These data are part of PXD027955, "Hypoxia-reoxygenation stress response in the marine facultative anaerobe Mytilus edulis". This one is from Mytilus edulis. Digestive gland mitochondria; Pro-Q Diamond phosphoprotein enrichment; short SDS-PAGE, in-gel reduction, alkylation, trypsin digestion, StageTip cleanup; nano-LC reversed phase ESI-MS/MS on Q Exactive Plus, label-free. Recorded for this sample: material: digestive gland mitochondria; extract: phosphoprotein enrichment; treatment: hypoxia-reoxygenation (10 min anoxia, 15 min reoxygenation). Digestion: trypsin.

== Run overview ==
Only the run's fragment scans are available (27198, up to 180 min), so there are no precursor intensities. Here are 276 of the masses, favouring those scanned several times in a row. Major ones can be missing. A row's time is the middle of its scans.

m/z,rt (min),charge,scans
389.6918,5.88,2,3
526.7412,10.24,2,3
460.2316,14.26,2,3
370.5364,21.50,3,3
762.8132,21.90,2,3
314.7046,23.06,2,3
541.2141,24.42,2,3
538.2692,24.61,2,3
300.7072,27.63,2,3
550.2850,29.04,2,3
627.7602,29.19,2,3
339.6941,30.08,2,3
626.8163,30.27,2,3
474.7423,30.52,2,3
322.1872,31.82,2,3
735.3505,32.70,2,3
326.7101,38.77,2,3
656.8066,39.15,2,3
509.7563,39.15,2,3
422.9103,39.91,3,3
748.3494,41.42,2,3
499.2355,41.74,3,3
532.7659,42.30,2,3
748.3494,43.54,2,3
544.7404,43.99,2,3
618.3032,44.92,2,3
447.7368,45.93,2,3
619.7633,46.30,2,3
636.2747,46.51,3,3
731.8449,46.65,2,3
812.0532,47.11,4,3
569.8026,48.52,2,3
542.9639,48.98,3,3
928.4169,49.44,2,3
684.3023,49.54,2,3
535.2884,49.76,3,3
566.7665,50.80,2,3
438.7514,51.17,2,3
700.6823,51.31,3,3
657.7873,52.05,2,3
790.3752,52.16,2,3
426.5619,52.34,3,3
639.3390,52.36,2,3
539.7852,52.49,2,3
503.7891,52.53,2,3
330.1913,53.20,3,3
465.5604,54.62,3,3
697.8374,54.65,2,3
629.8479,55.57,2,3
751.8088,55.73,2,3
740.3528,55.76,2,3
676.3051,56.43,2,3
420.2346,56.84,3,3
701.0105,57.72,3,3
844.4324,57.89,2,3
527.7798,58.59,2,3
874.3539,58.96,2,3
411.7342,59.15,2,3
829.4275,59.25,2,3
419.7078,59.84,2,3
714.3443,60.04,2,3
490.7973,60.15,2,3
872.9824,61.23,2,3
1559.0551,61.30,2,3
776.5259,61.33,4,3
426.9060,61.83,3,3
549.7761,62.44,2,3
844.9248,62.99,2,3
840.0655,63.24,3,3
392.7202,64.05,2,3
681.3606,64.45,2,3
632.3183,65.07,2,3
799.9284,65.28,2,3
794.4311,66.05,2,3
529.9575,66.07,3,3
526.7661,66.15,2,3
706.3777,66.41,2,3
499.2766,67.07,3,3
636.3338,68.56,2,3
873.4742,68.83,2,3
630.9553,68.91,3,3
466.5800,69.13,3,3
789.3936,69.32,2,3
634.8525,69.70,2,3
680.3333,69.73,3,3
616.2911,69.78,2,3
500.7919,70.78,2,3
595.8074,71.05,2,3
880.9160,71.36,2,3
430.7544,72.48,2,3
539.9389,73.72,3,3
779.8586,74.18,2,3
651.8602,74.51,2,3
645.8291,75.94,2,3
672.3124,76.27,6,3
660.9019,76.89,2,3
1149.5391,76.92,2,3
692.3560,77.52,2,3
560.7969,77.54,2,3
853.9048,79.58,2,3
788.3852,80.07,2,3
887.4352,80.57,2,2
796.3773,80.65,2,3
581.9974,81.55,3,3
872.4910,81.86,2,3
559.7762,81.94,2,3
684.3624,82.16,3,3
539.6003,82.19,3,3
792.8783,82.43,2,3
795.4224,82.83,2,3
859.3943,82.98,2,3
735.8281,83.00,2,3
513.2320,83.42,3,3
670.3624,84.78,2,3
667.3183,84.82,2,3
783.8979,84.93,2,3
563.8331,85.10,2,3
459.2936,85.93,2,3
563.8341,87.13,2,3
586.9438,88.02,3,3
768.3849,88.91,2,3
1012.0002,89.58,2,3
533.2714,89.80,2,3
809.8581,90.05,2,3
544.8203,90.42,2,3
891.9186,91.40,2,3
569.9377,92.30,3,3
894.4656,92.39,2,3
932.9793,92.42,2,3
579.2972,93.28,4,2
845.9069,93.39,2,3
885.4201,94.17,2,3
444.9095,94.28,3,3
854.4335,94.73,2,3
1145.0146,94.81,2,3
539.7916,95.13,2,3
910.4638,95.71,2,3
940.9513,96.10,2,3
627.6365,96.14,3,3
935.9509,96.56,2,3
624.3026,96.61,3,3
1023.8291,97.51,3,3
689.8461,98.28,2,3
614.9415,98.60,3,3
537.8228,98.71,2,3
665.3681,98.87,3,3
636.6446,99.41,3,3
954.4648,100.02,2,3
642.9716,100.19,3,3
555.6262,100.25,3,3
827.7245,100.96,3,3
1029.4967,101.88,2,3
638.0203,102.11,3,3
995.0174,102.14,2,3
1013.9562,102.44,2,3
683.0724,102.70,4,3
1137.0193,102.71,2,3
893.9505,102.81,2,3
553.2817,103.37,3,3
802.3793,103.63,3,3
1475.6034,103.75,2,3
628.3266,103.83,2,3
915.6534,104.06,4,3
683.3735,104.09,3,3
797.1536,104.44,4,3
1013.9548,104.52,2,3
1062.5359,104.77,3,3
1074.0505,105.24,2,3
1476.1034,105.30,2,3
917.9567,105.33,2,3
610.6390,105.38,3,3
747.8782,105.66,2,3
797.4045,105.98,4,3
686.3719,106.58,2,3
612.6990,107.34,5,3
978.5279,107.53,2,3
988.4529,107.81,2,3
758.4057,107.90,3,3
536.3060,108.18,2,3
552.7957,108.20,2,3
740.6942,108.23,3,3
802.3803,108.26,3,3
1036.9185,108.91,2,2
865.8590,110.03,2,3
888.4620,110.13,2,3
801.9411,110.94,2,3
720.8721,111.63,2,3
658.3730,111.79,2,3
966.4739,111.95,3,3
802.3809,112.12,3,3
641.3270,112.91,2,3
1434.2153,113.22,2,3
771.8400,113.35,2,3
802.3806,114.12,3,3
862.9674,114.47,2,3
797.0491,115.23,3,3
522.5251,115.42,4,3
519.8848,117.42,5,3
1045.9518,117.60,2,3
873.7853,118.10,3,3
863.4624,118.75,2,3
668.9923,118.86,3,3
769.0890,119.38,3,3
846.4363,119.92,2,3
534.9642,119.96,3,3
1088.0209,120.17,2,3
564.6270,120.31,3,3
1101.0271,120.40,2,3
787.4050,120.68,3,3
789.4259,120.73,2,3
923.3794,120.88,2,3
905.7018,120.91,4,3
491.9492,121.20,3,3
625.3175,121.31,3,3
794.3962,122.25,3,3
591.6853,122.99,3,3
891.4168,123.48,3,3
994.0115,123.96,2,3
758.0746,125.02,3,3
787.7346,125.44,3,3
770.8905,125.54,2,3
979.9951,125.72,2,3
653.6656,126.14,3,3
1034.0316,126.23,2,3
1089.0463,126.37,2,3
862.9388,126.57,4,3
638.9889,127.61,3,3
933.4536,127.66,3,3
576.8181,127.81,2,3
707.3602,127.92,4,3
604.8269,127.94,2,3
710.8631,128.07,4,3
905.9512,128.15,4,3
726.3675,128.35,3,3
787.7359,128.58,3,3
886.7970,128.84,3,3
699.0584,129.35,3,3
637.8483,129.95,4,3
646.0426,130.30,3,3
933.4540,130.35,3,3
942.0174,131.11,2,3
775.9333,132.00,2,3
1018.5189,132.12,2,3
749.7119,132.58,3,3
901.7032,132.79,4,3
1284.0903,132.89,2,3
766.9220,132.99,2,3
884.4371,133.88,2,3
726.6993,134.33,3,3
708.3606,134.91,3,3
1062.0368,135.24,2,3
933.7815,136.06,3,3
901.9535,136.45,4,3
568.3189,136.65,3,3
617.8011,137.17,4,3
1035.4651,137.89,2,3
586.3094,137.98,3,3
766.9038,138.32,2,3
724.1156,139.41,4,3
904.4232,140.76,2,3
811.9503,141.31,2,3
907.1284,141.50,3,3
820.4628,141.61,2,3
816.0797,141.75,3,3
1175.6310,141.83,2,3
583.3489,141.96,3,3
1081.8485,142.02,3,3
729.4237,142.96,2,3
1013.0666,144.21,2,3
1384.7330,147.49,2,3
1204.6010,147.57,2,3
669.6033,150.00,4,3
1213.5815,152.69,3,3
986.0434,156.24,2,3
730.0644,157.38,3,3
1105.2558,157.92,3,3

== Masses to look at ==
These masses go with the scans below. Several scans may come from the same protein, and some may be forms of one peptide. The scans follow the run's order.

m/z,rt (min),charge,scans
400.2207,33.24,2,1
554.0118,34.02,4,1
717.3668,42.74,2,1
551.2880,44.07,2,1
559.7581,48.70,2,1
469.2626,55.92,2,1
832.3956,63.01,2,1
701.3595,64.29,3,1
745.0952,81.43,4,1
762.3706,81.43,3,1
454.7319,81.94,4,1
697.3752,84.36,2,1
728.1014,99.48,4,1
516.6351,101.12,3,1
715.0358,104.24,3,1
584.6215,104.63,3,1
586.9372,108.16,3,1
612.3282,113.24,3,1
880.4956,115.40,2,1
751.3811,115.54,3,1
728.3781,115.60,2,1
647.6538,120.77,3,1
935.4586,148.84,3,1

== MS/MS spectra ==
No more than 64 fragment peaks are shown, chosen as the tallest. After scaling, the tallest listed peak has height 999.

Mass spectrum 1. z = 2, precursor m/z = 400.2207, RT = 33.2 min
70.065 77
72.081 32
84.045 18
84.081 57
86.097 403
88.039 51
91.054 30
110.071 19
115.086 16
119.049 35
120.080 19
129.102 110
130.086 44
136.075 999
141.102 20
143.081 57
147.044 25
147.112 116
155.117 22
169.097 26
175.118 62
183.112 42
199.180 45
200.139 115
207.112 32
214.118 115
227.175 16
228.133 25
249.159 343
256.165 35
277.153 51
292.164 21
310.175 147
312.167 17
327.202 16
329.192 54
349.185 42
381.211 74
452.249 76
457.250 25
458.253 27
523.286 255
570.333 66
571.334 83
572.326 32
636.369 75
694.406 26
Peak assignments: 147.112 y1 +K, 310.175 y2 +Y, 381.211 y3 +A, 452.249 y4 +A, 523.286 y5 +A, 636.369 y6 +L, 277.153 b2 +YL, 129.102 y1-H2O, 130.086 y1-NH3, 292.164 y2-H2O, 249.159 a2, 115.086 internal AA-CO, 143.081 internal AA, 214.118 internal AAA, 256.165 internal LAA, 327.202 internal LAAA, 84.081 K-NH3 immonium, 86.097 L/I immonium, 136.075 Y immonium
Sequence: YLAAAYK
Chance of being right: 0.99
Source protein: CLIC2 (MEDL_40750, A0A8S3T1F6)

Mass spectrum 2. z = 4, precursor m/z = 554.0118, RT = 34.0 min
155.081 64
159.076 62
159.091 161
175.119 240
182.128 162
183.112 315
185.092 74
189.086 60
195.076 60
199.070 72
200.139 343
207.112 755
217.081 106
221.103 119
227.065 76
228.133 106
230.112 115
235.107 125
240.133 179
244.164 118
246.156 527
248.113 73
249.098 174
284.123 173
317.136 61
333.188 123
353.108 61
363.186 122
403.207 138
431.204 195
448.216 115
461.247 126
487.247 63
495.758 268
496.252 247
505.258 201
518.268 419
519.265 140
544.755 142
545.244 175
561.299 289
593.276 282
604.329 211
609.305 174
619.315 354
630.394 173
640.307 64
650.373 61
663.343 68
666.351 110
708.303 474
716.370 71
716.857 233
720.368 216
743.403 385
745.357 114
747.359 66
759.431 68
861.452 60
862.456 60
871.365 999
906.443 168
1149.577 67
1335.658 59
Peak assignments: 175.119 y1 +R, 246.156 y2 +A, 333.188 y3 +S, 461.247 y4 +Q, 518.268 y5 +G, 619.315 y6 +T, 720.368 y7 +T, 906.443 y8 +W, 230.112 b2 +TQ, 159.091 W immonium
Sequence: TQSTASQDHHTIWTTGQSAR
Chance of being right: 0.90
Source protein: Uncharacterized protein (MEDL_4243, A0A8S3Q0U4)

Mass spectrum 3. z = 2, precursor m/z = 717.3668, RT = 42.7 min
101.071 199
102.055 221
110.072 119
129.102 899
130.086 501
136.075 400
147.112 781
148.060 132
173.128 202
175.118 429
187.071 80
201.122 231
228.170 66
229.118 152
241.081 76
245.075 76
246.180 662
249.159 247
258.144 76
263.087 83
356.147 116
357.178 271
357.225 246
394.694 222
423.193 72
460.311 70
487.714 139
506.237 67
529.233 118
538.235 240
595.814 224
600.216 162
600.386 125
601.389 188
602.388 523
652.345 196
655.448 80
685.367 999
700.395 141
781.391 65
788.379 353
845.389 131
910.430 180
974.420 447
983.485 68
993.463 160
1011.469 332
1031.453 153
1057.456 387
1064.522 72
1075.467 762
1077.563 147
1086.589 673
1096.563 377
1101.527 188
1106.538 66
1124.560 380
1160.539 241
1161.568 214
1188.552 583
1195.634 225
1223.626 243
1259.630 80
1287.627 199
Peak assignments: 147.112 y1 +K, 246.180 y2 +V, 460.311 y4 +TI, 201.122 b2 +SI, 357.225 b3 +R, 423.193 b7^2+, 974.420 b8 +E, 487.714 b8^2+, 1075.467 b9 +T, 538.235 b9^2+, 1188.552 b10 +I, 1287.627 b11 +V, 129.102 y1-H2O, 130.086 y1-NH3, 228.170 y2-H2O, 1011.469 b9-CH4SO, 1057.456 b9-H2O, 529.233 b9-H2O^2+, 1124.560 b10-CH4SO, 1223.626 b11-CH4SO, 173.128 a2, 1259.630 a11, 685.367 parent-CH4SO^2+, 102.055 E immonium
Sequence: SIRPM[+15.9949]DEETIVK
Chance of being right: 0.99
Source protein: Pyruvate dehydrogenase E1 component subunit beta (MEDL_38366, A0A8S3T3Y9)

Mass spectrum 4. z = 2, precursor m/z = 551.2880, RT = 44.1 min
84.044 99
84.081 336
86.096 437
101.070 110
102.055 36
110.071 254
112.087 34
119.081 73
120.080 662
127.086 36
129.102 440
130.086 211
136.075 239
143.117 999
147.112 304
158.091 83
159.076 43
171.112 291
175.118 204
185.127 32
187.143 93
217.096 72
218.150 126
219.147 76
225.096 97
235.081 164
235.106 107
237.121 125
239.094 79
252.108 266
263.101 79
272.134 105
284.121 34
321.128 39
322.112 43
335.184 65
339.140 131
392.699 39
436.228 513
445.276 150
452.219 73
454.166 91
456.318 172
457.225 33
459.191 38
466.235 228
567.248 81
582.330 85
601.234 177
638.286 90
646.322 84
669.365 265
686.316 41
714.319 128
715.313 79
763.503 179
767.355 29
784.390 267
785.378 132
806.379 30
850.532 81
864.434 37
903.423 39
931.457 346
Peak assignments: 147.112 y1 +K, 218.150 y2 +A, 445.276 y4 +NL, 582.330 y5 +H, 669.365 y6 +S, 335.184 y6^2+, 784.390 y7 +D, 392.699 y7^2+, 931.457 y8 +F, 466.235 y8^2+, 171.112 b2 +AV, 129.102 y1-H2O, 130.086 y1-NH3, 767.355 y7-NH3, 457.225 y8-H2O^2+, 143.117 a2, 185.127 internal LA, 225.096 internal SH, 235.106 internal FD-CO, 252.108 internal HN, 263.101 internal FD, 321.128 internal SHN-H2O, 339.140 internal SHN, 436.228 internal HNLA, 454.166 internal DSHN, 84.081 K-NH3 immonium, 86.096 L/I immonium, 110.071 H immonium, 120.080 F immonium
Sequence: AVFDSHNLAK
Chance of being right: 0.99
Source protein: CYB561 (MEDL_63620, A0A8S3V1I4)

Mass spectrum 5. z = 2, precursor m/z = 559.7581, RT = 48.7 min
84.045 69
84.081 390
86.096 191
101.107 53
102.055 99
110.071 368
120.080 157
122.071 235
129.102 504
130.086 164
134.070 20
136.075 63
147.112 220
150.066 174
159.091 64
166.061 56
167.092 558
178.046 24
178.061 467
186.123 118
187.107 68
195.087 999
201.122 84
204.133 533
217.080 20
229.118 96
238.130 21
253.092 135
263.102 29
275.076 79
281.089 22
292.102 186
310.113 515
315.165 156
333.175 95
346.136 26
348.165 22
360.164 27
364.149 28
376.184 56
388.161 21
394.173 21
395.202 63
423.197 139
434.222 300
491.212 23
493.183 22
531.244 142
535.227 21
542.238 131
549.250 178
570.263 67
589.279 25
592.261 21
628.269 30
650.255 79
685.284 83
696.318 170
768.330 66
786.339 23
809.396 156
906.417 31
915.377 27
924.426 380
Peak assignments: 147.112 y1 +K, 204.133 y2 +G, 333.175 y3 +E, 434.222 y4 +T, 549.250 y5 +D, 696.318 y6 +F, 809.396 y7 +L, 924.426 y8 +D, 531.244 y9^2+ +H, 195.087 b2 +GH, 310.113 b3 +D, 423.197 b4 +L, 570.263 b5 +F, 685.284 b6 +D, 786.339 b7 +T, 915.377 b8 +E, 129.102 y1-H2O, 130.086 y1-NH3, 186.123 y2-H2O, 187.107 y2-NH3, 315.165 y3-H2O, 906.417 y8-H2O, 292.102 b3-H2O, 768.330 b7-H2O, 167.092 a2, 395.202 a4, 201.122 internal DL-CO, 217.080 internal DT, 229.118 internal DL, 253.092 internal HD, 263.102 internal FD, 346.136 internal FDT-H2O, 364.149 internal FDT, 376.184 internal DLF, 491.212 internal DLFD, 84.045 E-H2O immonium, 84.081 K-NH3 immonium, 86.096 L/I immonium, 101.107 K immonium, 102.055 E immonium, 110.071 H immonium, 120.080 F immonium
Sequence: GHDLFDTEGK
Chance of being right: 0.99
Source protein: DUOX (MEDL_49122, A0A8S3TSJ0)

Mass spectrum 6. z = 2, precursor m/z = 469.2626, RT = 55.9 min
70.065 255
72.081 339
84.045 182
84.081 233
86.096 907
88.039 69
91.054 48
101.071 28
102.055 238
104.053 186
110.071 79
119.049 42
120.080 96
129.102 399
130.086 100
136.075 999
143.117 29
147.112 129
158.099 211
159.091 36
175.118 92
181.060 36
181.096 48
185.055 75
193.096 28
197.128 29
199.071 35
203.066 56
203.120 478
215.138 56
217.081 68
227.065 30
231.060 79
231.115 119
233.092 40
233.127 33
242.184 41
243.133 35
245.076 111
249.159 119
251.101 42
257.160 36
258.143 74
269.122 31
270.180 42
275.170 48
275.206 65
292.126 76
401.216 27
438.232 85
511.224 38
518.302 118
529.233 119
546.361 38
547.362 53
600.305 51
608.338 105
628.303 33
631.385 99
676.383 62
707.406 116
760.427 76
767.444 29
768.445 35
Peak assignments: 147.112 y1 +K, 275.170 y2 +Q, 438.232 y3 +Y, 608.338 y5 +GI, 707.406 y6 +V, 231.115 b2 +MV, 129.102 y1-H2O, 130.086 y1-NH3, 257.160 y2-H2O, 258.143 y2-NH3, 203.120 a2, 270.180 internal VGI, 292.126 internal YQ, 72.081 V immonium, 84.045 Q-NH3 immonium, 84.081 K-NH3 immonium, 86.096 L/I immonium, 101.071 Q immonium, 104.053 M immonium, 136.075 Y immonium
Sequence: MVVGIYQK
Chance of being right: 0.98
Source protein: DUOX (MEDL_49122, A0A8S3TSJ0)

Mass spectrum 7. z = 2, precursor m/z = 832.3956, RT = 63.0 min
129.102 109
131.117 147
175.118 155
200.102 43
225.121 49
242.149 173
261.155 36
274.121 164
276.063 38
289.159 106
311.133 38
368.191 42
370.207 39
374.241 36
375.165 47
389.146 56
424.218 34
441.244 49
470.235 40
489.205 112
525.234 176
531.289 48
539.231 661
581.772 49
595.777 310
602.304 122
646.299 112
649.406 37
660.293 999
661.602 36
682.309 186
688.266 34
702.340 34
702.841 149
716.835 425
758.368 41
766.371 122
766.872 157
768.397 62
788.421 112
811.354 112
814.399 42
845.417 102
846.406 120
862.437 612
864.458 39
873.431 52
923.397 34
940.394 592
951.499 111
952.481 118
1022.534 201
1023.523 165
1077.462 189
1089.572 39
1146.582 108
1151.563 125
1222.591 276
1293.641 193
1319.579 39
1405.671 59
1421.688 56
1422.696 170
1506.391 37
Peak assignments: 470.235 b4, 682.309 b6 +PD, 811.354 b7 +E, 940.394 b8 +E, 1077.462 b9 +H, 539.231 b9^2+, 595.777 b10^2+ +I, 1319.579 b11 +E, 660.293 b11^2+, 716.835 b12^2+ +L, 766.371 b13^2+ +V, 766.872 b13^2+ isotope
Sequence: REPSPDEEHIELVN
Chance of being right: 0.99
Source protein: CYB561 (MEDL_63620, A0A8S3V1I4)
Another precursor seems to contribute: LC[+57.0215]DQGGGIPYNNINK (2+, m/z 831.90): 261.155 y2, 274.121 b2, 374.241 y3, 389.146 b3, 688.266 b7, 862.437 y7, 1146.582 y11

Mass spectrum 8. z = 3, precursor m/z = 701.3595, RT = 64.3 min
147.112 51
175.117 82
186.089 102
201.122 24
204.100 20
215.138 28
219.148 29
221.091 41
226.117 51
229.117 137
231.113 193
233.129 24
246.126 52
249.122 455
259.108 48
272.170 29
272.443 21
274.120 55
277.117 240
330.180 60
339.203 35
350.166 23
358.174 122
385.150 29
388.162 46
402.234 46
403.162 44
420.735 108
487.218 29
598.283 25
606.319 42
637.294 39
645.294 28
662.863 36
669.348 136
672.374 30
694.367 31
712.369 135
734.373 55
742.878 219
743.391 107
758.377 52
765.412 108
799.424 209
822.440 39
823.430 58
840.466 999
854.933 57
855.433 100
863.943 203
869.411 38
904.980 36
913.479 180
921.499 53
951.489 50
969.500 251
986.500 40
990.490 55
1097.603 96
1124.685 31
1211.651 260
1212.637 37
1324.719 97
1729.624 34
Peak assignments: 147.112 y1 +K, 402.234 y4 +PSA, 672.374 y6 +NR, 840.466 y8 +PA, 420.735 y8^2+, 969.500 y9 +E, 1097.603 y10 +K, 1211.651 y11 +N, 606.319 y11^2+, 1324.719 y12 +L, 662.863 y12^2+, 742.878 y13^2+ +C[+57.0215], 799.424 y14^2+ +L, 863.943 y15^2+ +E, 913.479 y16^2+ +V, 277.117 b2 +EF, 201.122 y2-NH3, 822.440 y8-H2O, 823.430 y8-NH3, 951.489 y9-H2O, 734.373 y13-NH3^2+, 854.933 y15-H2O^2+, 855.433 y15-NH3^2+, 904.980 y16-NH3^2+, 259.108 b2-H2O, 358.174 b3-H2O, 487.218 b4-H2O, 249.122 a2, 229.117 internal VE, 246.126 internal LC[+57.0215]-CO, 274.120 internal LC[+57.0215], 385.150 internal ELC[+57.0215]-H2O, 388.162 internal C[+57.0215]LN, 403.162 internal ELC[+57.0215]
Sequence: EFVELC[+57.0215]LNKEPANRPSAK
Chance of being right: 0.99
Source protein: non-specific serine/threonine protein kinase (MEDL_63589, A0A8S3VAQ7)

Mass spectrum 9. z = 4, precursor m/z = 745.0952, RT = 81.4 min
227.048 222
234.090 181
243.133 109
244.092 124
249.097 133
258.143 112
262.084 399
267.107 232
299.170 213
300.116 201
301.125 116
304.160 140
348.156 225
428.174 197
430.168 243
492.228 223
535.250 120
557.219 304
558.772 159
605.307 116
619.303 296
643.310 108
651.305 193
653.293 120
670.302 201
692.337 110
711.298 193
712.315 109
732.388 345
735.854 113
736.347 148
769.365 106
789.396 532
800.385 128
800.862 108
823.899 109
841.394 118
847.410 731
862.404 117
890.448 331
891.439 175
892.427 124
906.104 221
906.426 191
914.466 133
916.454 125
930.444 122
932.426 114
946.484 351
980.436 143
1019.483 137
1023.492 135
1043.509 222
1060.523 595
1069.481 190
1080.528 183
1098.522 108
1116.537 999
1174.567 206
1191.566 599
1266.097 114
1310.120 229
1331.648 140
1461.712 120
Peak assignments: 492.228 y4, 605.307 y5 +L, 692.337 y6 +S, 789.396 y7 +P, 890.448 y8 +T, 1019.483 y9 +E, 1116.537 y10 +P, 558.772 y10^2+, 823.899 y14^2+, 892.427 y15^2+ +H, 1023.492 y17^2+ +VY, 1266.097 y21^2+, 262.084 b2 +TC[+57.0215], 653.293 b16^3+, 258.143 y2-H2O, 1098.522 y10-H2O, 234.090 a2, 300.116 internal PSD, 428.174 internal PSDQ, 557.219 internal PSDQE, 670.302 internal PSDQEI
Sequence: TC[+57.0215]PSDQEIVYHWESKPETPSLSEEK isolated at M+1
Chance of being right: 0.99
Source protein: CLIC2 (MEDL_40750, A0A8S3T1F6)

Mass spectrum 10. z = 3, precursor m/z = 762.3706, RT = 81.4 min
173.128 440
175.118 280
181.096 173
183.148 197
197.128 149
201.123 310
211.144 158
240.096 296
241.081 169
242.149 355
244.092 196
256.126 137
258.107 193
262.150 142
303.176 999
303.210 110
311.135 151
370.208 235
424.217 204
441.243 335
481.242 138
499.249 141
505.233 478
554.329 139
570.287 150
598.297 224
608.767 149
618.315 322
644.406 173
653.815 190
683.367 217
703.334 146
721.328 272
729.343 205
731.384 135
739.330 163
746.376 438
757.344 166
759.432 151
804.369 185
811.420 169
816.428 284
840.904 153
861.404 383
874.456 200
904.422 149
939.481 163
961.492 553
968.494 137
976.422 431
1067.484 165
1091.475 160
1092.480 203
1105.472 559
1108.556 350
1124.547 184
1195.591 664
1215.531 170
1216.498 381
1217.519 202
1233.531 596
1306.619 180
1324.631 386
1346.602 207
Peak assignments: 175.118 y1 +R, 303.176 y2 +Q, 505.233 y4 +SD, 618.315 y5 +L, 746.376 y6 +Q, 861.404 y7 +D, 976.422 y8 +D, 1105.472 y9 +E, 1233.531 y10 +Q, 1346.602 y11 +I, 242.149 b2 +IQ, 370.208 b3 +Q, 441.243 b4 +A, 554.329 b5 +L, 683.367 b6 +E, 811.420 b7 +Q, 939.481 b8 +Q, 729.343 y6-NH3, 1215.531 y10-H2O, 1216.498 y10-NH3, 424.217 b4-NH3, 173.128 internal LS-CO, 201.123 internal LS, 240.096 internal EQ-H2O, 244.092 internal DQ, 258.107 internal EQ, 499.249 internal LEQQ
Sequence: IQQALEQQIQEDDQLSDQR
Chance of being right: 0.75

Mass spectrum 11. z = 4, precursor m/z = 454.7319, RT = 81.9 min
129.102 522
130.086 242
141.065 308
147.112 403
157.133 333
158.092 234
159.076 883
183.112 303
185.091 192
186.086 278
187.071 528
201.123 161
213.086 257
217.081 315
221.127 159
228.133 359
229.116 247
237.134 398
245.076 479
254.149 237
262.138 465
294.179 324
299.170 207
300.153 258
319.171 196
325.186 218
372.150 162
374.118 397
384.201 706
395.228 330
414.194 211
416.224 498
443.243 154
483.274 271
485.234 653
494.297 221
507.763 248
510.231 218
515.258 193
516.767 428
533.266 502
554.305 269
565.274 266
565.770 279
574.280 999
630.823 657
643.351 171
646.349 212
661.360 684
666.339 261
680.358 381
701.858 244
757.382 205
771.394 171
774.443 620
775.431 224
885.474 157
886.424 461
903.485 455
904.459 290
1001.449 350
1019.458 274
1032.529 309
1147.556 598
Peak assignments: 147.112 y1 +K, 262.138 y2 +D, 533.266 y4 +RD, 661.360 y5 +K, 221.127 y5^3+, 774.443 y6 +I, 903.485 y7 +E, 1032.529 y8 +E, 516.767 y8^2+, 1147.556 y9 +D, 574.280 y9^2+, 630.823 y10^2+ +I, 666.339 y11^2+ +A, 701.858 y12^2+ +A, 187.071 b2 +DA, 300.153 b3 +L, 414.194 b4 +N, 485.234 b5 +A, 129.102 y1-H2O, 130.086 y1-NH3, 515.258 y4-H2O, 643.351 y5-H2O, 885.474 y7-H2O, 443.243 y7-H2O^2+, 507.763 y8-H2O^2+, 565.274 y9-H2O^2+, 565.770 y9-NH3^2+, 159.076 a2, 158.092 internal NA-CO, 186.086 internal NA, 201.123 internal ID-CO, 217.081 internal DE-CO, 228.133 internal LN, 229.116 internal ID, 245.076 internal DE, 299.170 internal ALN, 374.118 internal DEE
Sequence: DALNAAIDEEIKRDDK
Chance of being right: 0.99
Source protein: Pyruvate dehydrogenase E1 component subunit beta (MEDL_38366, A0A8S3T3Y9)

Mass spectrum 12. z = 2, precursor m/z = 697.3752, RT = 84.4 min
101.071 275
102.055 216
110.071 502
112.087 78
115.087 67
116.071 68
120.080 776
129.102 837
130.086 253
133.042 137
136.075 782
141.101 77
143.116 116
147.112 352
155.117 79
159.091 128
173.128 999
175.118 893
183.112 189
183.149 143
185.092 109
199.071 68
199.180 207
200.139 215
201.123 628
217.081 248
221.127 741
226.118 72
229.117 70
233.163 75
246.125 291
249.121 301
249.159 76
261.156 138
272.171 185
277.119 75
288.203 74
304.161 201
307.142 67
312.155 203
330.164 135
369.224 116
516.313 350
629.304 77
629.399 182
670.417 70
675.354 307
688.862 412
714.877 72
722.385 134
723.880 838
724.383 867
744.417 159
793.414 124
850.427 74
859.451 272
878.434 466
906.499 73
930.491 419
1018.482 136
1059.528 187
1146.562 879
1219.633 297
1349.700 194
Peak assignments: 175.118 y1 +R, 516.313 y4 +LID, 878.434 b7, 1219.633 b10 +LID, 688.862 parent-NH3^2+, 101.071 Q immonium, 112.087 R-NH3 immonium, 136.075 Y immonium
Sequence: RTTYLQDLIDR
Chance of being right: 0.60
Source protein: non-specific serine/threonine protein kinase (MEDL_63589, A0A8S3VAQ7), if the peptide is right

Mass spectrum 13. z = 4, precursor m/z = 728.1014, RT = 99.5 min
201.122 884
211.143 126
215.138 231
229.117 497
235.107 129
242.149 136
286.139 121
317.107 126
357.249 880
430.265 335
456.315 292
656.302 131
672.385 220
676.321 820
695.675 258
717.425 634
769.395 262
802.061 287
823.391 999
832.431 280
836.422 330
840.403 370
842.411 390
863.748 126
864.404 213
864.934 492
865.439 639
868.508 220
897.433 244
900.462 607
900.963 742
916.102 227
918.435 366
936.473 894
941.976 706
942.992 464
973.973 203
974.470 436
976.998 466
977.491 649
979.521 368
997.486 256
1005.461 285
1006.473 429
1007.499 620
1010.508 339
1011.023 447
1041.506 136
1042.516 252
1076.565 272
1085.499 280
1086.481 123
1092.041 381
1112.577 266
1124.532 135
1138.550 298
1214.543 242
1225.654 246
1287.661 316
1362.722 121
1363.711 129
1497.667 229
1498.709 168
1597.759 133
Peak assignments: 717.425 y7, 979.521 y9 +FD, 1076.565 y10 +P, 1287.661 y12 +PN, 836.422 y15^2+ +PMR, 864.934 y16^2+ +G, 900.462 y17^2+ +A, 973.973 y18^2+ +M[+15.9949], 1042.516 y19^2+ +H, 863.748 y24^3+, 941.976 y18-CH4SO^2+, 1010.508 y19-CH4SO^2+, 865.439 y16^2+ isotope, 900.963 y17^2+ isotope, 974.470 y18^2+ isotope
Sequence: VGYADGVYHM[+15.9949]AGPMRPNPFDISSAALR isolated at M+1
Chance of being right: 0.90
Source protein: DUOX (MEDL_49122, A0A8S3TSJ0)

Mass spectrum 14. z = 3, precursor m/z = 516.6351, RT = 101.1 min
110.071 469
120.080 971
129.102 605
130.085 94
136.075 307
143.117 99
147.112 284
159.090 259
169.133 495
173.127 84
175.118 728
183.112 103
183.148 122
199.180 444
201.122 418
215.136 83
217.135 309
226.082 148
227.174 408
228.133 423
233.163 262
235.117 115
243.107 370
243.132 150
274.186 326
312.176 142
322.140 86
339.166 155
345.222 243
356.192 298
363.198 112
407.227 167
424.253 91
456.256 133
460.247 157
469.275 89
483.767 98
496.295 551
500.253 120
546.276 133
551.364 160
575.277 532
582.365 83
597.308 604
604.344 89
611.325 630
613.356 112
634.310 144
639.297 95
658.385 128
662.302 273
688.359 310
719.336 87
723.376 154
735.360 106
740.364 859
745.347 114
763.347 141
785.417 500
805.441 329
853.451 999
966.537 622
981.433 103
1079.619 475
Peak assignments: 175.118 y1 +R, 312.176 y2 +H, 496.295 y4 +AI, 611.325 y5 +D, 740.364 y6 +E, 853.451 y7 +L, 966.537 y8 +L, 483.767 y8^2+, 1079.619 y9 +I, 228.133 b2 +IN, 356.192 b3 +Q, 469.275 b4 +I, 582.365 b5 +I, 339.166 b3-NH3, 110.071 H immonium
Sequence: INQIILLEDAIHR
Chance of being right: 0.99
Source protein: Cilia- and flagella-associated protein 43 (MEDL_49346, A0A8S3TTM5)

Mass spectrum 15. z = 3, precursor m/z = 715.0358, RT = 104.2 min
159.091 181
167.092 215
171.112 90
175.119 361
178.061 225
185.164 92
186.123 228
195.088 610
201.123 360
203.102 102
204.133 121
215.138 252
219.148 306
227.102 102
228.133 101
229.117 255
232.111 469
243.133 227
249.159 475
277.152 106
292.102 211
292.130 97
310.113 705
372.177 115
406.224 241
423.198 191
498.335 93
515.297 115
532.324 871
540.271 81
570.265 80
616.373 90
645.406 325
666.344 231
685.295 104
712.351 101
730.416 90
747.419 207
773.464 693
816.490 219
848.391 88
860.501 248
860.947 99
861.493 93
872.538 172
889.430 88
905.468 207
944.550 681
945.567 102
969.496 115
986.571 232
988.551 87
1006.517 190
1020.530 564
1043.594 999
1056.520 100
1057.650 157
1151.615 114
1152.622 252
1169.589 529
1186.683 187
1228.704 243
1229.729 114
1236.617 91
Relative to scan 5, this peptide measures about 1024.58 Da heavier. Recurring here: scan 5's b2, b3, b4, b5 and b6. Shifted by that mass: that scan's y2 to 1228.704 (y11 here).
Peak assignments: 175.119 y1 +R, 532.324 y4 +PFI, 645.406 y5 +L, 773.464 y6 +Q, 872.538 y7 +V, 986.571 y8 +N, 1043.594 y9 +G, 1228.704 y11 +GK, 860.947 y15^2+, 195.088 b2 +GH, 310.113 b3 +D, 423.198 b4 +L, 570.265 b5 +F, 685.295 b6 +D, 515.297 y4-NH3, 292.102 b3-H2O, 167.092 a2, 186.123 internal GK, 201.123 internal DL-CO, 228.133 internal VQ, 229.117 internal DL
Sequence: GHDLFDTEGKGNVQLPFIR
Chance of being right: 0.99
Source protein: DUOX (MEDL_49122, A0A8S3TSJ0)

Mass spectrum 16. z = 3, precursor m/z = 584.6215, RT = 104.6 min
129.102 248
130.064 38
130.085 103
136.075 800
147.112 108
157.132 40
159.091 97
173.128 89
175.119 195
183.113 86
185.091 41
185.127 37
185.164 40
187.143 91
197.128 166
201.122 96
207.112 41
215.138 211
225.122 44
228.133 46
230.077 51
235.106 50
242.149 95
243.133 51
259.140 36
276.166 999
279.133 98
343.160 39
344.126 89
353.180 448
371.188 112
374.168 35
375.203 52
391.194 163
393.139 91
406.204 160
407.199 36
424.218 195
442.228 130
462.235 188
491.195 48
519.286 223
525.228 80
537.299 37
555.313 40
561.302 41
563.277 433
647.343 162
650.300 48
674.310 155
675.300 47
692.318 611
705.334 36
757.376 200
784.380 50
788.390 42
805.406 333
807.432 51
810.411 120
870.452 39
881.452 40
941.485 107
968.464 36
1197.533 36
Peak assignments: 175.119 y1 +R, 276.166 y2 +T, 391.194 y3 +D, 563.277 y5 +TA, 692.318 y6 +E, 805.406 y7 +L, 968.464 y8 +Y, 1197.533 y10 +ND, 243.133 b2 +EL, 371.188 b3 +Q, 442.228 b4 +A, 555.313 b5 +I, 784.380 b7 +ND, 259.140 y2-NH3, 374.168 y3-NH3, 674.310 y6-H2O, 225.122 b2-H2O, 353.180 b3-H2O, 424.218 b4-H2O, 537.299 b5-H2O, 215.138 a2, 157.132 internal AI-CO, 185.127 internal AI, 228.133 internal IN, 230.077 internal ND, 242.149 internal LQ, 343.160 internal IND, 393.139 internal NDY, 136.075 Y immonium
Sequence: ELQAINDYLETADTR
Chance of being right: 0.99
Source protein: CLIC2 (MEDL_40750, A0A8S3T1F6)

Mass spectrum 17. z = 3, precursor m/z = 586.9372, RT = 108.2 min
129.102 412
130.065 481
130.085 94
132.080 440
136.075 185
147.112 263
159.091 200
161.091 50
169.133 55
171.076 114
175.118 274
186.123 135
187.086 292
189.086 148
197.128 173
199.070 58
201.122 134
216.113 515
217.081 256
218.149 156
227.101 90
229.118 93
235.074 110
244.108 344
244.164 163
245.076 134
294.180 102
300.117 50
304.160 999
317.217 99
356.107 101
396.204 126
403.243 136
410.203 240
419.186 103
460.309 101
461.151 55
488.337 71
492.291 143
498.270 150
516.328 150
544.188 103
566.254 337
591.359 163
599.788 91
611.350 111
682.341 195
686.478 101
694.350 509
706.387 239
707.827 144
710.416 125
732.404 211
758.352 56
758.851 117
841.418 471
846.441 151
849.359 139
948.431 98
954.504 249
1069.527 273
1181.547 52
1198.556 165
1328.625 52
Peak assignments: none
Sequence: unidentified

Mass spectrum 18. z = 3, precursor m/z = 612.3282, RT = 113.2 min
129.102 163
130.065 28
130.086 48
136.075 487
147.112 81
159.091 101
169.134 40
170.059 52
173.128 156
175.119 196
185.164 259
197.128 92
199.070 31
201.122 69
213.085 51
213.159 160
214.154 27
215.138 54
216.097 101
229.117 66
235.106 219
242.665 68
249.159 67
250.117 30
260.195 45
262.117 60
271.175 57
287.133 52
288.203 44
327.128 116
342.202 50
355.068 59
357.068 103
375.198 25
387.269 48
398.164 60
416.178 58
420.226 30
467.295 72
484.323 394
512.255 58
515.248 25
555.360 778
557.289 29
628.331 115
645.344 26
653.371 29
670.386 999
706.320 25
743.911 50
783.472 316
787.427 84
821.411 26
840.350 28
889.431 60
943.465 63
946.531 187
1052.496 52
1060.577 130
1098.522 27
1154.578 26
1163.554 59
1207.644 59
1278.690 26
Peak assignments: 175.119 y1 +R, 288.203 y2 +L, 387.269 y3 +V, 484.323 y4 +P, 242.665 y4^2+, 555.360 y5 +A, 670.386 y6 +D, 783.472 y7 +L, 946.531 y8 +Y, 1060.577 y9 +N, 1207.644 y10 +F, 1278.690 y11 +A, 213.159 b2 +VI, 342.202 b3 +E, 557.289 b5 +SQ, 628.331 b6 +A, 889.431 b8 +FN, 1052.496 b9 +Y, 271.175 y2-NH3, 467.295 y4-NH3, 185.164 a2, 169.134 internal PV-CO, 197.128 internal PV, 201.122 internal LD-CO, 216.097 internal SQ, 229.117 internal LD, 262.117 internal FN, 287.133 internal SQA, 416.178 internal ESQA, 136.075 Y immonium
Sequence: VIESQAFNYLDAPVLR
Chance of being right: 0.99
Source protein: Pyruvate dehydrogenase E1 component subunit beta (MEDL_38366, A0A8S3T3Y9)

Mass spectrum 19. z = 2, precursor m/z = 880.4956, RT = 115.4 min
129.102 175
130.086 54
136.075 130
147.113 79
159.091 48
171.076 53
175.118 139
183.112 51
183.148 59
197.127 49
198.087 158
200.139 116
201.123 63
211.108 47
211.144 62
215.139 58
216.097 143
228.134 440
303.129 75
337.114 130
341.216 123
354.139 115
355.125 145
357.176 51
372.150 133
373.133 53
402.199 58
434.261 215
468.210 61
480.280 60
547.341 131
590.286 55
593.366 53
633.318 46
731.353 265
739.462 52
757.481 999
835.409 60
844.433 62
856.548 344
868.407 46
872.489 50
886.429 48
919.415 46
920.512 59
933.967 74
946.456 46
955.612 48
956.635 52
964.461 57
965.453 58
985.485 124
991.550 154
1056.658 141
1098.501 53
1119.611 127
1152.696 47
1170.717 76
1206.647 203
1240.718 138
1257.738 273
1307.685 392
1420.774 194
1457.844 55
Peak assignments: 147.113 y1 +K, 434.261 y4 +SSL, 547.341 y5 +L, 757.481 y7 +PL, 856.548 y8 +V, 955.612 y9 +V, 1056.658 y10 +T, 1170.717 y11 +N, 1257.738 y12 +S, 1457.844 y14 +SL, 216.097 b2 +QS, 303.129 b3 +S, 590.286 b6 +SLS, 129.102 y1-H2O, 130.086 y1-NH3, 739.462 y7-H2O, 1152.696 y11-H2O, 1240.718 y12-NH3, 198.087 b2-H2O, 372.150 b4-H2O, 373.133 b4-NH3, 886.429 b9-H2O, 985.485 b10-H2O, 183.112 internal SL-H2O, 183.148 internal PL-CO, 197.127 internal VP, 201.123 internal SL, 211.144 internal PL, 402.199 internal SLSN
Sequence: QSSSLSNTVVPLLSSLK
Chance of being right: 0.99
Source protein: non-specific serine/threonine protein kinase (MEDL_63589, A0A8S3VAQ7)

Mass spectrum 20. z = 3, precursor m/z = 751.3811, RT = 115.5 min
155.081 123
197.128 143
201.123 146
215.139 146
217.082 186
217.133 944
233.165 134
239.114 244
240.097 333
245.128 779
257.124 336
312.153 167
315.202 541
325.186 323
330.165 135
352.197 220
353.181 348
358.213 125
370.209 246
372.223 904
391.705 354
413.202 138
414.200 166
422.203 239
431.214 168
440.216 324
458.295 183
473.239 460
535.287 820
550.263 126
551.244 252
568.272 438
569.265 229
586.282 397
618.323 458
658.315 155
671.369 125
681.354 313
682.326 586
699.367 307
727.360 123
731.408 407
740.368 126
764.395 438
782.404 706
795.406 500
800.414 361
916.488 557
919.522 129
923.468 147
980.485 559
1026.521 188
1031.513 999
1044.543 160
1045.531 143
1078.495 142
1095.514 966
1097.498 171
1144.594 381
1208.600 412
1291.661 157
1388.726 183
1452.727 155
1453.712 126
Peak assignments: 315.202 y3 +PAK, 372.223 y4 +G, 535.287 y5 +Y, 682.326 y6 +M[+15.9949], 795.406 y7 +L, 923.468 y8 +Q, 980.485 y9 +G, 1095.514 y10 +D, 1208.600 y11 +I, 1452.727 y13 +PF, 257.124 b2 +QQ, 370.209 b3 +I, 586.282 b5 +SE, 699.367 b6 +I, 800.414 b7 +T, 1044.543 b9 +PF, 201.123 y2-NH3, 618.323 y6-CH4SO, 731.408 y7-CH4SO, 916.488 y9-CH4SO, 1031.513 y10-CH4SO, 1078.495 y10-NH3, 1144.594 y11-CH4SO, 1291.661 y12-CH4SO, 1388.726 y13-CH4SO, 239.114 b2-H2O, 240.097 b2-NH3, 352.197 b3-H2O, 353.181 b3-NH3, 440.216 b4-NH3, 568.272 b5-H2O, 681.354 b6-H2O, 782.404 b7-H2O, 1026.521 b9-H2O, 671.369 a6, 155.081 internal GP, 197.128 internal IT-H2O, 215.139 internal IT, 217.082 internal SE, 217.133 internal PF-CO, 245.128 internal PF, 312.153 internal ISE-H2O, 330.165 internal ISE, 358.213 internal PFI, 414.200 internal IDGQ, 431.214 internal SEIT, 473.239 internal PFID, 658.315 internal PFIDGQ
Sequence: QQISEITPFIDGQLM[+15.9949]YGPAK
Chance of being right: 0.99
Source protein: DUOX (MEDL_49122, A0A8S3TSJ0)

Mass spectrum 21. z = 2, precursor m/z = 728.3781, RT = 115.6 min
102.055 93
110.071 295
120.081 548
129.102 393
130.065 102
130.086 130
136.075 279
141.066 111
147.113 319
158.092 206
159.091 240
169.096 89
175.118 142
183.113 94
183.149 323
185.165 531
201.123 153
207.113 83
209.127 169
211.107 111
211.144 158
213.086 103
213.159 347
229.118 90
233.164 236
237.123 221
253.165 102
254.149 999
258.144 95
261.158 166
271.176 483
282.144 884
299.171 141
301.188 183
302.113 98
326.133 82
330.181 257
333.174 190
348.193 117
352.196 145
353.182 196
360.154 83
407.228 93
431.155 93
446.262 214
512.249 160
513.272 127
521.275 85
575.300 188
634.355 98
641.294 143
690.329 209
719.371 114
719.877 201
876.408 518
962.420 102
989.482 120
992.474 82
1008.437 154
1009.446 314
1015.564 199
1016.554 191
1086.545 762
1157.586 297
Peak assignments: none
Sequence: no reliable match

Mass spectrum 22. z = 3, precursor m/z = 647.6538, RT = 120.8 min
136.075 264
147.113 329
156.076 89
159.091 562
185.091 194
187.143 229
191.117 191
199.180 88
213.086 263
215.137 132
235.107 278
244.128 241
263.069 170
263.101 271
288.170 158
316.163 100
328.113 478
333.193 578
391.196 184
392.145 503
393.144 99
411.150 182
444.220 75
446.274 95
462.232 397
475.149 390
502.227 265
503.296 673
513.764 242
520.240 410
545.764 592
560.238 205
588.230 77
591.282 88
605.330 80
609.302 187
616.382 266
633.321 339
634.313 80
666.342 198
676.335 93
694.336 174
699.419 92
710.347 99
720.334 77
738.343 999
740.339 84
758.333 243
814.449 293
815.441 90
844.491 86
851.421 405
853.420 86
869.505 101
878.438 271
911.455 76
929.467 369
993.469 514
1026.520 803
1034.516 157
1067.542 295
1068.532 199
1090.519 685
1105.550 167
Peak assignments: 147.113 y1 +K, 333.193 y2 +W, 446.274 y3 +L, 503.296 y4 +G, 616.382 y5 +I, 878.438 y7 +DM[+15.9949], 993.469 y8 +D, 1090.519 y9 +P, 545.764 y9^2+, 462.232 b4, 609.302 b5 +F, 738.343 b6 +E, 851.421 b7 +I, 316.163 y2-NH3, 699.419 y6-CH4SO, 929.467 y8-CH4SO, 1026.520 y9-CH4SO, 513.764 y9-CH4SO^2+, 444.220 b4-H2O, 720.334 b6-H2O, 191.117 a2, 710.347 a6, 185.091 internal PD-CO, 213.086 internal PD, 235.107 internal DF-CO, 244.128 internal KD, 263.069 internal DM[+15.9949], 263.101 internal DF, 328.113 internal PDD, 391.196 internal FKD, 392.145 internal DFE, 475.149 internal PDDM[+15.9949], 520.240 internal KDFE, 588.230 internal PDDM[+15.9949]I, 159.091 W immonium
Sequence: AFKDFEIPDDM[+15.9949]IGLWK
Chance of being right: 0.99
Source protein: CLIC2 (MEDL_40750, A0A8S3T1F6)

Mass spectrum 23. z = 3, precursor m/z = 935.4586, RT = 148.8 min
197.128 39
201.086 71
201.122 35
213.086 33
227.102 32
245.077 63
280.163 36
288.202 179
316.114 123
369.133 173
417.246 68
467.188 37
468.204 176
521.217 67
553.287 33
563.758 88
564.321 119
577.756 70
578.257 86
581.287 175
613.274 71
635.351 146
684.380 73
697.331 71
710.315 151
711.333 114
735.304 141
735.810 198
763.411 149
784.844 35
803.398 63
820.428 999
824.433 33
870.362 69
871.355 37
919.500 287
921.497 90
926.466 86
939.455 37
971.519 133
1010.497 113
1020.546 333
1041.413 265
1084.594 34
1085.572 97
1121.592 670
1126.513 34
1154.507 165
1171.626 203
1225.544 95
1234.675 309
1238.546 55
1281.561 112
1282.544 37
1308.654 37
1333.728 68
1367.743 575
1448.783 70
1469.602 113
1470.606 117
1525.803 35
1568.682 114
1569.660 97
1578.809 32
Peak assignments: 288.202 y2 +LR, 417.246 y3 +E, 564.321 y4 +F, 635.351 y5 +A, 763.411 y6 +Q, 820.428 y7 +G, 919.500 y8 +V, 1020.546 y9 +T, 1121.592 y10 +T, 1234.675 y11 +I, 1448.783 y13 +DV, 369.133 b3 +AC[+57.0215]H, 468.204 b4 +V, 581.287 b5 +L, 870.362 b7 +EC[+57.0215], 1041.413 b10 +GGG, 521.217 b10^2+, 1154.507 b11 +L, 577.756 b11^2+, 1225.544 b12 +A, 613.274 b12^2+, 1469.602 b14 +ED, 735.304 b14^2+, 1568.682 b15 +V, 784.844 b15^2+, 803.398 y7-NH3, 553.287 a5, 1126.513 a11, 201.086 internal AE, 201.122 internal TV, 245.077 internal ED, 316.114 internal AED, 578.257 b11^2+ isotope, 735.810 b14^2+ isotope, 1470.606 b14 isotope
Sequence: AC[+57.0215]HVLEC[+57.0215]GGGLAEDVITTVGQAFELR isolated at M+2
Chance of being right: 0.99
Source protein: SHC1 (MEDL_68939, A0A8S3VSM9)

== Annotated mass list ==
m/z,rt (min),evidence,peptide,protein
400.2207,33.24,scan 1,YLAAAYK,CLIC2 (A0A8S3T1F6)
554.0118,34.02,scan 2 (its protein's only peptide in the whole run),TQSTASQDHHTIWTTGQSAR,Uncharacterized protein (A0A8S3Q0U4) (rests on one peptide)
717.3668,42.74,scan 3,SIRPM[+15.9949]DEETIVK,Pyruvate dehydrogenase E1 component subunit beta (A0A8S3T3Y9)
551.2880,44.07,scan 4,AVFDSHNLAK,CYB561 (A0A8S3V1I4)
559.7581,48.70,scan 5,GHDLFDTEGK,DUOX (A0A8S3TSJ0)
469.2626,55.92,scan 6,MVVGIYQK,DUOX (A0A8S3TSJ0)
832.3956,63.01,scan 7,REPSPDEEHIELVN,CYB561 (A0A8S3V1I4)
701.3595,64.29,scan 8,EFVELC[+57.0215]LNKEPANRPSAK,non-specific serine/threonine protein kinase (A0A8S3VAQ7)
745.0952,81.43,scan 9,TC[+57.0215]PSDQEIVYHWESKPETPSLSEEK isolated at M+1,CLIC2 (A0A8S3T1F6)
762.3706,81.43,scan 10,IQQALEQQIQEDDQLSDQR (uncertain),-
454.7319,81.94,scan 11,DALNAAIDEEIKRDDK,Pyruvate dehydrogenase E1 component subunit beta (A0A8S3T3Y9)
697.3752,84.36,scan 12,RTTYLQDLIDR (uncertain),"non-specific serine/threonine protein kinase (A0A8S3VAQ7), if the peptide is right"
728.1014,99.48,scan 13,VGYADGVYHM[+15.9949]AGPMRPNPFDISSAALR isolated at M+1,DUOX (A0A8S3TSJ0)
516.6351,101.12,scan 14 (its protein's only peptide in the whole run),INQIILLEDAIHR,Cilia- and flagella-associated protein 43 (A0A8S3TTM5) (rests on one peptide)
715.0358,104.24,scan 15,GHDLFDTEGKGNVQLPFIR,DUOX (A0A8S3TSJ0)
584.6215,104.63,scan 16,ELQAINDYLETADTR,CLIC2 (A0A8S3T1F6)
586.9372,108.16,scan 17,not assigned,-
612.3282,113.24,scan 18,VIESQAFNYLDAPVLR,Pyruvate dehydrogenase E1 component subunit beta (A0A8S3T3Y9)
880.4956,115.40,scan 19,QSSSLSNTVVPLLSSLK,non-specific serine/threonine protein kinase (A0A8S3VAQ7)
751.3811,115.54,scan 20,QQISEITPFIDGQLM[+15.9949]YGPAK,DUOX (A0A8S3TSJ0)
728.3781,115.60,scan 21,not assigned,-
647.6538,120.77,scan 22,AFKDFEIPDDM[+15.9949]IGLWK,CLIC2 (A0A8S3T1F6)
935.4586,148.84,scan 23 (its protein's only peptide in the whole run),AC[+57.0215]HVLEC[+57.0215]GGGLAEDVITTVGQAFELR isolated at M+2,SHC1 (A0A8S3VSM9) (rests on one peptide)

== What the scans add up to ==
- Scans 1, 9, 16 and 22: 4 peptides of CLIC2 (MEDL_40750, A0A8S3T1F6). These scans cover residues 133-147, 174-196 and 203-227 of its 249 residues.
- Scans 3, 11 and 18: 3 peptides of Pyruvate dehydrogenase E1 component subunit beta (MEDL_38366, A0A8S3T3Y9). These scans cover residues 37-52, 270-281 and 309-324 of its 360 residues.
- Scans 4 and 7: 2 peptides of CYB561 (MEDL_63620, A0A8S3V1I4). These scans cover residues 135-144 and 270-283 of its 283 residues.
- Scans 5, 6, 13, 15 and 20: 5 peptides of DUOX (MEDL_49122, A0A8S3TSJ0). These scans cover residues 55-81, 127-145, 161-180 and 297-304 of its 329 residues.
- Scans 8 and 19: 2 peptides of non-specific serine/threonine protein kinase (MEDL_63589, A0A8S3VAQ7). These scans cover residues 254-271 and 498-514 of its 584 residues. Scan 12 may belong here too.